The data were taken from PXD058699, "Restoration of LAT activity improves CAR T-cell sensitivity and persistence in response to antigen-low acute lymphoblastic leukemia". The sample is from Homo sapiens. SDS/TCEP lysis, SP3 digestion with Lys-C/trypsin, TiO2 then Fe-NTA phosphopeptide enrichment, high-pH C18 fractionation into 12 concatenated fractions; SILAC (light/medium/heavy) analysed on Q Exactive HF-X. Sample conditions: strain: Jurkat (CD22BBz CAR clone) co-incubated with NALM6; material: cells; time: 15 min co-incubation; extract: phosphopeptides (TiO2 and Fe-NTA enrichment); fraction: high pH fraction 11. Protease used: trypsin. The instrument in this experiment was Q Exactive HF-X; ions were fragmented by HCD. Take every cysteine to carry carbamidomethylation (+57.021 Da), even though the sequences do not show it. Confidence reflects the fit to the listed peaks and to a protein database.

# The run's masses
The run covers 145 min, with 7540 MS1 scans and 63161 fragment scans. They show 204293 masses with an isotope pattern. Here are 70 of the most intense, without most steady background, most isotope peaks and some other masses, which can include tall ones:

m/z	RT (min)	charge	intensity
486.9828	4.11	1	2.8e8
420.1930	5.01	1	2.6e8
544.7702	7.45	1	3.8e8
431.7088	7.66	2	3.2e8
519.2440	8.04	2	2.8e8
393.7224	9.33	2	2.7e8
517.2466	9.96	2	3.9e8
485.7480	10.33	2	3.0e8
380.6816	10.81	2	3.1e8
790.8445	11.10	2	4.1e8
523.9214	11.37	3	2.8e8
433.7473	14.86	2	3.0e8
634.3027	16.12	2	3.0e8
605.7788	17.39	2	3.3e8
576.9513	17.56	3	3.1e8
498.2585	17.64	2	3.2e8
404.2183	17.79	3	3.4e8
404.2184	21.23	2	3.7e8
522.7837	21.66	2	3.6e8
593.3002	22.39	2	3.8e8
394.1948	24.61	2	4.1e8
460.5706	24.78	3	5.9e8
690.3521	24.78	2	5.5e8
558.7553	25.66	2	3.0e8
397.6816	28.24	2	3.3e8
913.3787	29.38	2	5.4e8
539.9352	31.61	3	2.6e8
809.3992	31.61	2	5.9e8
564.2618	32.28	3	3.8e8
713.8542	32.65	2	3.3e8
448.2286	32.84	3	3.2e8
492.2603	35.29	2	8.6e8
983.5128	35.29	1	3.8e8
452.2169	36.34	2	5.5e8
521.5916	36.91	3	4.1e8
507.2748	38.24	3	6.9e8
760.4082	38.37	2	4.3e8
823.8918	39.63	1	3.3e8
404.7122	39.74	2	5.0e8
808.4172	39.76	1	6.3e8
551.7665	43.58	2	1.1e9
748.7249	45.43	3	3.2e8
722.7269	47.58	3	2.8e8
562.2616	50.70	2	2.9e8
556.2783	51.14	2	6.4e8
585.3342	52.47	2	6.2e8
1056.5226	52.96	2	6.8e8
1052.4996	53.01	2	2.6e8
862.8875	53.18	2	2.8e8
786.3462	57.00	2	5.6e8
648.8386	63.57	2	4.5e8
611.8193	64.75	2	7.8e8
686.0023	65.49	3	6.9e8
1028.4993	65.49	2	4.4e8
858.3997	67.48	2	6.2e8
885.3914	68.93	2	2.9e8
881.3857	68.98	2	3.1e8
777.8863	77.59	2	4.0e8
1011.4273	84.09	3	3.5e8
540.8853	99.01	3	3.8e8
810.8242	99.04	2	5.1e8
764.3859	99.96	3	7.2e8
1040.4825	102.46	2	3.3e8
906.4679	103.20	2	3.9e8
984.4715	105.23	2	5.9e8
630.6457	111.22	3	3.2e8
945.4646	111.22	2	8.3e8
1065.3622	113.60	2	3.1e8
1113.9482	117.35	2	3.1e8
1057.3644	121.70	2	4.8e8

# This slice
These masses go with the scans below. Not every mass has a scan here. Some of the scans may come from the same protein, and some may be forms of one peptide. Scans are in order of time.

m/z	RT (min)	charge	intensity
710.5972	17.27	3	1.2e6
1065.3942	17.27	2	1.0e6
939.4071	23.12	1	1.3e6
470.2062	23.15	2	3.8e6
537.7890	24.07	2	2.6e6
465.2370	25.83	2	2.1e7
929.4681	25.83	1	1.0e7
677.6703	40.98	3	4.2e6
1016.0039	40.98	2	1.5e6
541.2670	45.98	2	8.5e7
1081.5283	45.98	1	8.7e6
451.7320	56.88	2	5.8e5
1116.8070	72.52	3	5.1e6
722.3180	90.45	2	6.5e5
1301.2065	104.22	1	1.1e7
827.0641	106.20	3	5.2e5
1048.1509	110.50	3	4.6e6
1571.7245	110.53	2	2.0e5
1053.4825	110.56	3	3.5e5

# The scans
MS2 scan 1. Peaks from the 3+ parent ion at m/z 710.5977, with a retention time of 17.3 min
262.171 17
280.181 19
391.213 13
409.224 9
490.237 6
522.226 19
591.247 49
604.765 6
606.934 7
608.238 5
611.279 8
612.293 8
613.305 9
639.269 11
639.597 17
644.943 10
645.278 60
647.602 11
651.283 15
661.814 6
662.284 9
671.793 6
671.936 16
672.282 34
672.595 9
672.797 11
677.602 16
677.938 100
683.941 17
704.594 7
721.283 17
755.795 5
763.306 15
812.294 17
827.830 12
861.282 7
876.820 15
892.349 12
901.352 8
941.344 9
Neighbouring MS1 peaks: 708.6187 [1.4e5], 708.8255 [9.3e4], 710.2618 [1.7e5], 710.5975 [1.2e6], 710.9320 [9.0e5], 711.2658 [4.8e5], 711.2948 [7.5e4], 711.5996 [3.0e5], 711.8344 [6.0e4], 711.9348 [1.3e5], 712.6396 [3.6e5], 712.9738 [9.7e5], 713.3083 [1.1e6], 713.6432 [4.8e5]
Sequence: DR[+6.0201]EDS[+79.9663]PER[+6.0201]CS[+79.9663]DSDEEK[+4.0251]
Estimated probability: 0.90
Other contenders: DR[+6.0201]EDS[+79.9663]PER[+6.0201]CSDS[+79.9663]DEEK[+4.0251] (prob. 0.05)
Source protein: Clathrin interactor 1 (CLINT1, Q14677)
Fragment ions (best match):
y2-H2O 262.171
y2 280.181
y3-H2O 391.213
y3 409.224
b8-H3PO4++ 490.237
b4 522.226
b5-H3PO4 591.247
y9++ 608.238
y5 611.279
precursor-H3PO4+++ 677.938
precursor-H2O+++ 704.594
y11++ 721.283
y12-H3PO4++ 755.795
b13-H3PO4++ 812.294
b13++ 861.282
b14-H3PO4++ 876.820
b15-H3PO4++ 941.344

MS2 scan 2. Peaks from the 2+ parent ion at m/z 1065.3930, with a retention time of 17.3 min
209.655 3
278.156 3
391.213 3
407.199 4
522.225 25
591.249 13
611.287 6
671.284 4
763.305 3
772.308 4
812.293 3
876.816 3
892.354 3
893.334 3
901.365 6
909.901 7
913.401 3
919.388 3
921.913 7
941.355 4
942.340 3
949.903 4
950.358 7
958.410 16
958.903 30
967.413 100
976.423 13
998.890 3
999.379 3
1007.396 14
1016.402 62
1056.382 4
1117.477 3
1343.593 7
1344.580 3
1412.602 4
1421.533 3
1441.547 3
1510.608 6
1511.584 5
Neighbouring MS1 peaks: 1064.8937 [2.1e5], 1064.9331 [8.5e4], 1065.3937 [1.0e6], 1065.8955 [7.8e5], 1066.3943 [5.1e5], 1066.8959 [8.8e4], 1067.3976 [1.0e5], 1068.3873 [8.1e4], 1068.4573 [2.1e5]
Sequence: DR[+6.0201]EDS[+79.9663]PER[+6.0201]CS[+79.9663]DSDEEK[+4.0251]
Estimated probability: 0.75
Other contenders: DR[+6.0201]EDS[+79.9663]PER[+6.0201]CSDS[+79.9663]DEEK[+4.0251] (prob. 0.20)
Source protein: Clathrin interactor 1 (CLINT1, Q14677)
Fragment ions (best match):
b2 278.156
y3-H2O 391.213
b3 407.199
b4 522.225
b5-H3PO4 591.249
y5 611.287
b13-H3PO4++ 812.293
b14-H3PO4++ 876.816
precursor-H3PO4++ 1016.402
precursor-H2O++ 1056.382
y9-H3PO4 1117.477
y11 1441.547

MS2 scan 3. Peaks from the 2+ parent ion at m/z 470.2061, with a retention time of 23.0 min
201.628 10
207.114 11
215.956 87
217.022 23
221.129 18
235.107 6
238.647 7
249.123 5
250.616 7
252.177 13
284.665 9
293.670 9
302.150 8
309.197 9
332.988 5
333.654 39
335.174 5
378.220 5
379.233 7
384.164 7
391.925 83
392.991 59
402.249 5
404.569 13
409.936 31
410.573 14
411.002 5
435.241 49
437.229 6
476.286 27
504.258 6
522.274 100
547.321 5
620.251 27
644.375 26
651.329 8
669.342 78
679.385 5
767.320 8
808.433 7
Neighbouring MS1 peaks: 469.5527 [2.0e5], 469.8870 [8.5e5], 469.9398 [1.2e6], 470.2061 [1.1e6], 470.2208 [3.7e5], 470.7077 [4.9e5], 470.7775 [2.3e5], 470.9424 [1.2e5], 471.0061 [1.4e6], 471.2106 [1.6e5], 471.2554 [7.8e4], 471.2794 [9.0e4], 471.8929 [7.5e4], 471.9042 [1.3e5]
Sequence: ATFSGS[+79.9663]AGR[+6.0201]
Estimated probability: 0.95
Source protein: Insulin receptor substrate 2 (IRS2, Q9Y4H2)
Fragment ions:
b3-H2O 302.150
y3 309.197
y7-H3PO4++ 335.174
y4-H3PO4 378.220
y7++ 384.164
y5-H3PO4 435.241
y6-H3PO4 522.274
y6 620.251
y7-H3PO4 669.342
y7 767.320

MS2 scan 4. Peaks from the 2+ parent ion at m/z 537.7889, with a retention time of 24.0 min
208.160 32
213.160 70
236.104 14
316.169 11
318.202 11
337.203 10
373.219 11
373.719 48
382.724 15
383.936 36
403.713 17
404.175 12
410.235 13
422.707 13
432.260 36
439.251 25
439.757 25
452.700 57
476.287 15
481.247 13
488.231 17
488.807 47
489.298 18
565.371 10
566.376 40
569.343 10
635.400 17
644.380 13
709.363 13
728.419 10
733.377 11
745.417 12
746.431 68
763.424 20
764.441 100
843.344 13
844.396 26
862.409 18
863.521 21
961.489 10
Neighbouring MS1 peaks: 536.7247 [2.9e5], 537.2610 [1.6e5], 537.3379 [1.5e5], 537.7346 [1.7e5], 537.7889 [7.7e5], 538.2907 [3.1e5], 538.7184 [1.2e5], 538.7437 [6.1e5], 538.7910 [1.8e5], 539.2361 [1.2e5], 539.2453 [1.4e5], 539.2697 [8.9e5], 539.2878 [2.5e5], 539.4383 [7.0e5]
Sequence: LVES[+79.9663]PK[+4.0251]EGK[+4.0251]
Estimated probability: 0.99
Source protein: Cyclin-L2 (CCNL2, Q96S94)
Fragment ions:
y2 208.160
b2 213.160
y6-H3PO4++ 318.202
y3 337.203
y7-H3PO4++ 382.724
y7-H2O++ 422.707
y8-H3PO4++ 432.260
y8++ 481.247
y5 566.376
y6-H3PO4 635.400
y6 733.377
y7-H3PO4 764.441
y7 862.409
y8 961.489

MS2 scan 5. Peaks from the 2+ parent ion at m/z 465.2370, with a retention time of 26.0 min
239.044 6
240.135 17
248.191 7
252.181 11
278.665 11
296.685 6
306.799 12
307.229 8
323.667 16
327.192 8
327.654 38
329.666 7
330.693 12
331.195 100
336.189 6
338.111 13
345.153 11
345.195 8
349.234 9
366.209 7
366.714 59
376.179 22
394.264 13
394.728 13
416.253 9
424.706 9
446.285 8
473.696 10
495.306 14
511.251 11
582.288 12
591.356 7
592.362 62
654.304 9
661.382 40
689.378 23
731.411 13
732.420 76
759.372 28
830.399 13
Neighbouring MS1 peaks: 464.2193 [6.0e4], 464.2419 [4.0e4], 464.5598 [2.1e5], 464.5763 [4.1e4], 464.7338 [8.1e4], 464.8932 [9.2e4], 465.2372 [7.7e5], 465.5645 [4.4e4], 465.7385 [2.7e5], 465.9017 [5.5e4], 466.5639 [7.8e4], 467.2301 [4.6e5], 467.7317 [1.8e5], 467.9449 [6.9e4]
Sequence: VAS[+79.9663]PTSGVK[+4.0251]
Estimated probability: 0.99
Source protein: Insulin receptor substrate 2 (IRS2, Q9Y4H2)
Fragment ions:
int. AS[+79.9663] 239.044
b3-H3PO4 240.135
y6++ 296.685
y3 307.229
y7-H3PO4++ 331.195
b3 338.111
y8-H3PO4++ 366.714
y4 394.264
precursor-H3PO4++ 416.253
y5 495.306
b7-H3PO4 582.288
y6 592.362
y7-H3PO4 661.382
y8-H3PO4 732.420
y7 759.372
y8 830.399

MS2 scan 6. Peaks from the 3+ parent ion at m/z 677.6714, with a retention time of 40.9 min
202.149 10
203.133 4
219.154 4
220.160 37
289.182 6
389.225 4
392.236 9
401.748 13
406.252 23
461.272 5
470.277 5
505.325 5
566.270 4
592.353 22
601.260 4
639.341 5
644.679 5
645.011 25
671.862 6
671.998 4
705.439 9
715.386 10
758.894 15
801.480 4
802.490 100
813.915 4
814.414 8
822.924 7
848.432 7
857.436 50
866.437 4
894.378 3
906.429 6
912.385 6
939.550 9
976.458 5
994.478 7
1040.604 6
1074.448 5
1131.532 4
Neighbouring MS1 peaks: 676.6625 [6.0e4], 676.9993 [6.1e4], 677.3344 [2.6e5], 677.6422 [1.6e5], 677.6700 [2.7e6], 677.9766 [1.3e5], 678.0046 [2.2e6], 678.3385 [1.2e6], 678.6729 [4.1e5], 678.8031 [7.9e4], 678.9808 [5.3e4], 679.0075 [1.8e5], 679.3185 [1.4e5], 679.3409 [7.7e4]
Sequence: SK[+4.0251]S[+79.9663]QSSGSSATHPISVPGAR[+6.0201]
Estimated probability: 0.90
Source protein: Insulin receptor substrate 2 (IRS2, Q9Y4H2)
Fragment ions:
b2-H2O 202.149
b2-NH3 203.133
b2 220.160
b3-H3PO4 289.182
y4-NH3 389.225
y8++ 401.748
y4 406.252
y9-H2O++ 461.272
y9++ 470.277
y5 505.325
b12-H3PO4++ 566.270
y6 592.353
precursor-H3PO4+++ 645.011
y14++ 671.862
precursor-NH3+++ 671.998
y7 705.439
y15++ 715.386
y16++ 758.894
y8 802.490
y17-H2O++ 813.915
y17-NH3++ 814.414
y17++ 822.924
y18-H3PO4++ 857.436
y18++ 906.429
y9 939.550
b11-H3PO4 994.478
y10 1040.604
b11-H2O 1074.448
b12-H3PO4 1131.532

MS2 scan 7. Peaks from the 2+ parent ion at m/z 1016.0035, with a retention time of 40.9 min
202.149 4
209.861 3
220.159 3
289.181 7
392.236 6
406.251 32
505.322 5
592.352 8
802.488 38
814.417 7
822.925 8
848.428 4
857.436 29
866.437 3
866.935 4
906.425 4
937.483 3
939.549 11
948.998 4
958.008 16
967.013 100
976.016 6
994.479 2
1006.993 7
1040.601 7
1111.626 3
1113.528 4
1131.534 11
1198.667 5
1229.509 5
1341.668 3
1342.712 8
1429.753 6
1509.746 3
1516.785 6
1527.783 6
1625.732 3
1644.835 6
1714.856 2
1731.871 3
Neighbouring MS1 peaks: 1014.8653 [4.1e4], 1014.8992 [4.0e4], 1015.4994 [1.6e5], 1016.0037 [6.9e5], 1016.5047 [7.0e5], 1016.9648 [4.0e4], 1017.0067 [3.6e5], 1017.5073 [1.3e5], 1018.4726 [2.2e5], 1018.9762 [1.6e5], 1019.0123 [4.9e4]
The same neutral mass as scan 6, in a different charge state and at about the same time. Shared peaks include that scan's y4, y5, y6, y8, y9, y10, y17++ and y18++.
Sequence: SK[+4.0251]S[+79.9663]QSSGSSATHPISVPGAR[+6.0201]
Estimated probability: 0.80
Other contenders: S[+79.9663]K[+4.0251]SQSSGSSATHPISVPGAR[+6.0201] (prob. 0.20)
Source protein: Insulin receptor substrate 2 (IRS2, Q9Y4H2)
Fragment ions (best match):
b2-H2O 202.149
b2 220.159
b3-H3PO4 289.181
y4 406.251
y5 505.322
y6 592.352
y8 802.488
y17-NH3++ 814.417
y17++ 822.925
y18-H3PO4++ 857.436
y18++ 906.425
y9 939.549
precursor-H3PO4++ 967.013
b11-H3PO4 994.479
precursor-H2O++ 1006.993
y10 1040.601
y11 1111.626
b12-H3PO4 1131.534
y12 1198.667
b12 1229.509
b14-H3PO4 1341.668
y14 1342.712
y15 1429.753
y16 1516.785
b16-H3PO4 1527.783
y17 1644.835

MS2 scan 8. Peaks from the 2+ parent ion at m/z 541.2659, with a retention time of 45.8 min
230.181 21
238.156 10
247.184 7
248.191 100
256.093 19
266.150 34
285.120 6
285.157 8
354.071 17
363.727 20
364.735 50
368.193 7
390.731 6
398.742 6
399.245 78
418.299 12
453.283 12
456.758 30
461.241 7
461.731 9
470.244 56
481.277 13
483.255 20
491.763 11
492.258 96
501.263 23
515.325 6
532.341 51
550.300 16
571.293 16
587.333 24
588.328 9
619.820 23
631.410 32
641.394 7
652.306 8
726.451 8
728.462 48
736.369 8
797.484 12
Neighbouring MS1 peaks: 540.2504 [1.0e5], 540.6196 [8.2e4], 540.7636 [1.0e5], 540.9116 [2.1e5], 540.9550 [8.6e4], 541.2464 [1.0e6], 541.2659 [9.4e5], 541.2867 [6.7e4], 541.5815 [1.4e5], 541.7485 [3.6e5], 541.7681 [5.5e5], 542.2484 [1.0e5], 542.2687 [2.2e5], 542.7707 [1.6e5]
Sequence: ADS[+79.9663]PVNGLPK[+4.0251]
Estimated probability: 0.99
Source protein: Cyclin-L2 (CCNL2, Q96S94)
Fragment ions:
y2-H2O 230.181
y2 248.191
b3-H3PO4 256.093
int. NGL 285.157
b3 354.071
y7++ 364.735
int. PVNG 368.193
y8-H3PO4++ 399.245
y4 418.299
y9-H3PO4++ 456.758
int. PVNGL 481.277
y5 532.341
y6 631.410
y7 728.462
b8-H3PO4 736.369
y8-H3PO4 797.484

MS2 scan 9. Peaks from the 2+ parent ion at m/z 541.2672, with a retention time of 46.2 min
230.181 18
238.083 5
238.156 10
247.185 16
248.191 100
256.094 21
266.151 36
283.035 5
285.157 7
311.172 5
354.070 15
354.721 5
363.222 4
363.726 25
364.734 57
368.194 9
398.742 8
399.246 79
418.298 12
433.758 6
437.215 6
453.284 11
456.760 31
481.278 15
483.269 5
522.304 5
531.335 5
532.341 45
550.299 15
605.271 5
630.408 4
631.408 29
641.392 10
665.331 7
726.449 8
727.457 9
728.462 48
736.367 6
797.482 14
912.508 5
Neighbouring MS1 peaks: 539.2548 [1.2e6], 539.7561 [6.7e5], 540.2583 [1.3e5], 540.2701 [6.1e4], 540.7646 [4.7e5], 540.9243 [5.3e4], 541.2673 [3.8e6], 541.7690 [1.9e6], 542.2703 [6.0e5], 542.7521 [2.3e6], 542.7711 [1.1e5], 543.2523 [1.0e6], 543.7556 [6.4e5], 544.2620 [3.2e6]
Same precursor as scan 8 and at about the same time. The peaks in common include that scan's b3, y2, y4, y5, y6, y7 and y7++.
Sequence: ADS[+79.9663]PVNGLPK[+4.0251]
Estimated probability: 0.99
Source protein: Cyclin-L2 (CCNL2, Q96S94)
Fragment ions:
y2-H2O 230.181
y2 248.191
b3-H3PO4 256.094
int. DS[+79.9663] 283.035
int. NGL 285.157
int. PVN 311.172
b3 354.070
y7++ 364.734
int. PVNG 368.194
y8-H3PO4++ 399.246
y4 418.298
y9-H3PO4++ 456.760
int. PVNGL 481.278
y5 532.341
y6 631.408
y7 728.462
b8-H3PO4 736.367
y8-H3PO4 797.482
y9-H3PO4 912.508

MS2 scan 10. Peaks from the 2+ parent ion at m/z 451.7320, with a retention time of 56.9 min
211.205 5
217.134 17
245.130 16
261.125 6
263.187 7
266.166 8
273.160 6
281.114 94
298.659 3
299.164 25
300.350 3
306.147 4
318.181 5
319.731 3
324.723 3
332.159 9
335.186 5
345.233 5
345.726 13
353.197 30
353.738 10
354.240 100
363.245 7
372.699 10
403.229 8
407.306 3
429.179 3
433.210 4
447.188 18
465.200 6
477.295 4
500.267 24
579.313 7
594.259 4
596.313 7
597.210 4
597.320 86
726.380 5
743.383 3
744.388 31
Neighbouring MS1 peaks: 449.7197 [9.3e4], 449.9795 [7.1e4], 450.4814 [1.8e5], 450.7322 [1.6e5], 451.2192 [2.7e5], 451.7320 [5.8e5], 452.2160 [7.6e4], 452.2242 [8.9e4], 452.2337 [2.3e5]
Sequence: SAFPFSDK[+4.0251]
Estimated probability: 0.99
Source protein: Clathrin interactor 1 (CLINT1, Q14677)
Fragment ions:
y2 266.166
y5++ 299.164
b3 306.147
int. PFS 332.159
y3-H2O 335.186
y3 353.197
y6++ 372.699
int. PFSD 447.188
y4 500.267
y5-H2O 579.313
y5 597.320
y6-H2O 726.380
y6 744.388

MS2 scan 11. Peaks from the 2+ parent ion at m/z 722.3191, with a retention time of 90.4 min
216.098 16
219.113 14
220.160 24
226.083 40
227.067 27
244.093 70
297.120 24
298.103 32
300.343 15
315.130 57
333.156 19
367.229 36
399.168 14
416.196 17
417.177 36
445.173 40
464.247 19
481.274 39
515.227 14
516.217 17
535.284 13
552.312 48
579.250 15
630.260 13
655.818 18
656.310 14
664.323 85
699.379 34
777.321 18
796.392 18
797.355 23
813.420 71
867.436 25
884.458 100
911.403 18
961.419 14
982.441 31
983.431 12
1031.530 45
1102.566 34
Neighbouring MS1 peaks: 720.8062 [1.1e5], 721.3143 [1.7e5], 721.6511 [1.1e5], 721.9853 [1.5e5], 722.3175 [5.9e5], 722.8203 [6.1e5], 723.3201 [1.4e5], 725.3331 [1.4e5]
Sequence: QDAFANFANFS[+79.9663]K[+4.0251]
Estimated probability: 0.99
Source protein: Clathrin interactor 1 (CLINT1, Q14677)
Fragment ions:
a2 216.098
int. AF 219.113
y2-H3PO4 220.160
b2-H2O 226.083
b2-NH3 227.067
b2 244.093
b3-H2O 297.120
b3-NH3 298.103
b3 315.130
int. FAN 333.156
y3-H3PO4 367.229
b4-NH3 445.173
y4-H3PO4 481.274
b5-H2O 515.227
b5-NH3 516.217
y5-H3PO4 552.312
y4 579.250
b6-NH3 630.260
y6-H3PO4 699.379
b7-NH3 777.321
y6 797.355
y7-H3PO4 813.420
y8-H3PO4 884.458
y7 911.403
b9-H2O 961.419
y8 982.441
y9-H3PO4 1031.530
y10-H3PO4 1102.566

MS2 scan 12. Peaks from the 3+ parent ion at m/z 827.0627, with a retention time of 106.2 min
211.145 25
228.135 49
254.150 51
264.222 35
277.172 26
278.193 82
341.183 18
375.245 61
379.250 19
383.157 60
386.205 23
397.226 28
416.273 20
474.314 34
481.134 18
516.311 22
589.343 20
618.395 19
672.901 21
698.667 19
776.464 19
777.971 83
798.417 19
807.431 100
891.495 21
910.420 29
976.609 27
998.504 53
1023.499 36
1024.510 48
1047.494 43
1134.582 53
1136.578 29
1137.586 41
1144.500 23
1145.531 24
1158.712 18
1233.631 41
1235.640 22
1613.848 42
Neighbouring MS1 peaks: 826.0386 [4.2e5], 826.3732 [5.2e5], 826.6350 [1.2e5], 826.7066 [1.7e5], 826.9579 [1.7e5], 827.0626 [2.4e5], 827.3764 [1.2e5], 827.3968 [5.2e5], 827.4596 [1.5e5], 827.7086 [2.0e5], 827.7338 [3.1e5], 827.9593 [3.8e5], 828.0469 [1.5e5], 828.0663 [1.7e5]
Sequence: ASLNPSDT[+79.9663]PPSVVNEDFLHDLK[+4.0251]
Estimated probability: 0.50
Other contenders: ASLNPS[+79.9663]DTPPSVVNEDFLHDLK[+4.0251] (prob. 0.40)
Source protein: Alkyldihydroxyacetonephosphate synthase, peroxisomal (AGPS, O00116)
Fragment ions (best match):
b3-H2O 254.150
y2 264.222
y3 379.250
b4 386.205
int. PSDT[+79.9663] 481.134
y4 516.311
y6 776.464
y14-H2O++ 798.417
y14++ 807.431
y7 891.495
y18-H3PO4++ 998.504
y18++ 1047.494
y9 1134.582
y10 1233.631
y14 1613.848

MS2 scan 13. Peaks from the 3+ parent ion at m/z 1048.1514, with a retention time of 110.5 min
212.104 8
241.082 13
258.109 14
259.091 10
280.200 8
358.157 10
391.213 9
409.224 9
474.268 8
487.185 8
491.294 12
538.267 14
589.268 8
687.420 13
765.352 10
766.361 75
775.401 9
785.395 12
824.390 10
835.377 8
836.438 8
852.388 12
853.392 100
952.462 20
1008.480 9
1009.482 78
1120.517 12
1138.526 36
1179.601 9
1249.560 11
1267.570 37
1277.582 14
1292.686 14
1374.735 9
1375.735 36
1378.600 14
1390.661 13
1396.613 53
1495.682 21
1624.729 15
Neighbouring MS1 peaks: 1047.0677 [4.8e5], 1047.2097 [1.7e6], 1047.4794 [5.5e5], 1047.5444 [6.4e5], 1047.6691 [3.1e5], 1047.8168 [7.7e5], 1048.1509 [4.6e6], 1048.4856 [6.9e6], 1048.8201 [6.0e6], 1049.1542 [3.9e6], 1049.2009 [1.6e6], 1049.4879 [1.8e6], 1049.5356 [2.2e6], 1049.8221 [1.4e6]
Sequence: FK[+4.0251]T[+79.9663]QPVTFDEIQEVEEEGVSPMEEEK[+4.0251]
Estimated probability: 0.98
Source protein: Uncharacterized protein C11orf96 (C11orf96, Q7Z7L8)
Fragment ions:
int. EE-H2O 241.082
int. QE 258.109
int. EE 259.091
b2 280.200
y3-H2O 391.213
y3 409.224
int. PMEE 487.185
b4-H3PO4 491.294
y4 538.267
b4 589.268
b6-H3PO4 687.420
y6 766.361
b13-H3PO4++ 775.401
b6 785.395
b13++ 824.390
y7-H2O 835.377
y7 853.392
y8 952.462
y9 1009.482
y10-H2O 1120.517
y10 1138.526
b10-H3PO4 1179.601
y11-H2O 1249.560
y11 1267.570
b10 1277.582
b11-H3PO4 1292.686
y12-H2O 1378.600
b11 1390.661
y12 1396.613
y13 1495.682
y14 1624.729

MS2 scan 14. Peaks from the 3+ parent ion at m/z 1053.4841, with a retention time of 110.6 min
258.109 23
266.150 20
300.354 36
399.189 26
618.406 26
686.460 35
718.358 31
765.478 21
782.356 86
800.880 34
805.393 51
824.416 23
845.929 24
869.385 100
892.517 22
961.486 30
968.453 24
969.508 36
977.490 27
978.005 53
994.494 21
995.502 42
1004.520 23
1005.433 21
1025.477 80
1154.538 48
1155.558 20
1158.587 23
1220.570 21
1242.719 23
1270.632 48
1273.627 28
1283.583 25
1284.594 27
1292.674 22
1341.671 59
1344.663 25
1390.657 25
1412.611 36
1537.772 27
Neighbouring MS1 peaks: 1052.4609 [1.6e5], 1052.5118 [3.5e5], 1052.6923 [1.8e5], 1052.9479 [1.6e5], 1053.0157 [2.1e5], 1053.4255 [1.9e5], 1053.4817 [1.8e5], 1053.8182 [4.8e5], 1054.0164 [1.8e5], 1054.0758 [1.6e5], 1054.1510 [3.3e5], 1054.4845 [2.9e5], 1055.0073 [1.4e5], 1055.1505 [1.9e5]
Compared with scan 13, this peptide measures about 16.00 Da heavier. Recurring here: scan 13's b11. Shifted by that mass: scan 13's y6 to 782.356, y7 to 869.385, y8 to 968.453, y9 to 1025.477, y10 to 1154.538.
Sequence: FK[+4.0251]T[+79.9663]QPVTFDEIQEVEEEGVSPM[+15.9949]EEEK[+4.0251]
Estimated probability: 0.60
Other contenders: FK[+4.0251]TQPVT[+79.9663]FDEIQEVEEEGVSPM[+15.9949]EEEK[+4.0251] (prob. 0.25)
Source protein: Uncharacterized protein C11orf96 (C11orf96, Q7Z7L8)
Fragment ions (best match):
y6-CH4SO 718.358
y6 782.356
y7-CH4SO 805.393
y7 869.385
y9-CH4SO 961.486
y8 968.453
y9 1025.477
y10 1154.538
y11 1283.583
y11 13C 1284.594
b11-H3PO4 1292.674
b11 1390.657
y12 1412.611

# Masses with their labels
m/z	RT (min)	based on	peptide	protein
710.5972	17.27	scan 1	DR[+6.0201]EDS[+79.9663]PER[+6.0201]CS[+79.9663]DSDEEK[+4.0251] (site uncertain)	CLINT1
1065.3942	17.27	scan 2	DR[+6.0201]EDS[+79.9663]PER[+6.0201]CS[+79.9663]DSDEEK[+4.0251] (site uncertain)	CLINT1
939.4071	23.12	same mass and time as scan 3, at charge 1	ATFSGS[+79.9663]AGR[+6.0201]	IRS2
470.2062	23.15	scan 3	ATFSGS[+79.9663]AGR[+6.0201]	IRS2
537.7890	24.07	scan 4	LVES[+79.9663]PK[+4.0251]EGK[+4.0251]	CCNL2
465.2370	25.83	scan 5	VAS[+79.9663]PTSGVK[+4.0251]	IRS2
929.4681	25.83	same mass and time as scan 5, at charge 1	VAS[+79.9663]PTSGVK[+4.0251]	IRS2
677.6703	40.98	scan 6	SK[+4.0251]S[+79.9663]QSSGSSATHPISVPGAR[+6.0201]	IRS2
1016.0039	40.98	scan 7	SK[+4.0251]S[+79.9663]QSSGSSATHPISVPGAR[+6.0201] (site uncertain)	IRS2
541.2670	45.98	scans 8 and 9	ADS[+79.9663]PVNGLPK[+4.0251]	CCNL2
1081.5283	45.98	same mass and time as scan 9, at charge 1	ADS[+79.9663]PVNGLPK[+4.0251]	CCNL2
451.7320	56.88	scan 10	SAFPFSDK[+4.0251]	CLINT1
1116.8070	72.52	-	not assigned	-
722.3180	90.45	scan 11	QDAFANFANFS[+79.9663]K[+4.0251]	CLINT1
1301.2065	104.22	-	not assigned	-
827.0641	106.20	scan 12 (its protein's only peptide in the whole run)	ASLNPSDT[+79.9663]PPSVVNEDFLHDLK[+4.0251] (site uncertain)	AGPS (rests on one peptide)
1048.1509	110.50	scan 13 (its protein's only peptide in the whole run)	FK[+4.0251]T[+79.9663]QPVTFDEIQEVEEEGVSPMEEEK[+4.0251]	C11orf96 (rests on one peptide)
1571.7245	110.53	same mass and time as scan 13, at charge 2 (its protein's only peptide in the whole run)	FK[+4.0251]T[+79.9663]QPVTFDEIQEVEEEGVSPMEEEK[+4.0251]	C11orf96 (rests on one peptide)
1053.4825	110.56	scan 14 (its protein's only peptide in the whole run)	FK[+4.0251]T[+79.9663]QPVTFDEIQEVEEEGVSPM[+15.9949]EEEK[+4.0251] (site uncertain)	C11orf96 (rests on one peptide)

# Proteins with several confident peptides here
- Scans 1, 2, 10 and 11: 3 peptides of Clathrin interactor 1 (CLINT1, Q14677). These scans cover residues 193-200, 223-238 and 614-625 of its 625 residues.
- Scans 3, 5, 6 and 7: 3 peptides of Insulin receptor substrate 2 (IRS2, Q9Y4H2). These scans cover residues 304-323, 603-611 and 1098-1106 of its 1338 residues.
- Scans 4, 8 and 9: 2 peptides of Cyclin-L2 (CCNL2, Q96S94). These scans cover residues 335-343 and 367-376 of its 520 residues.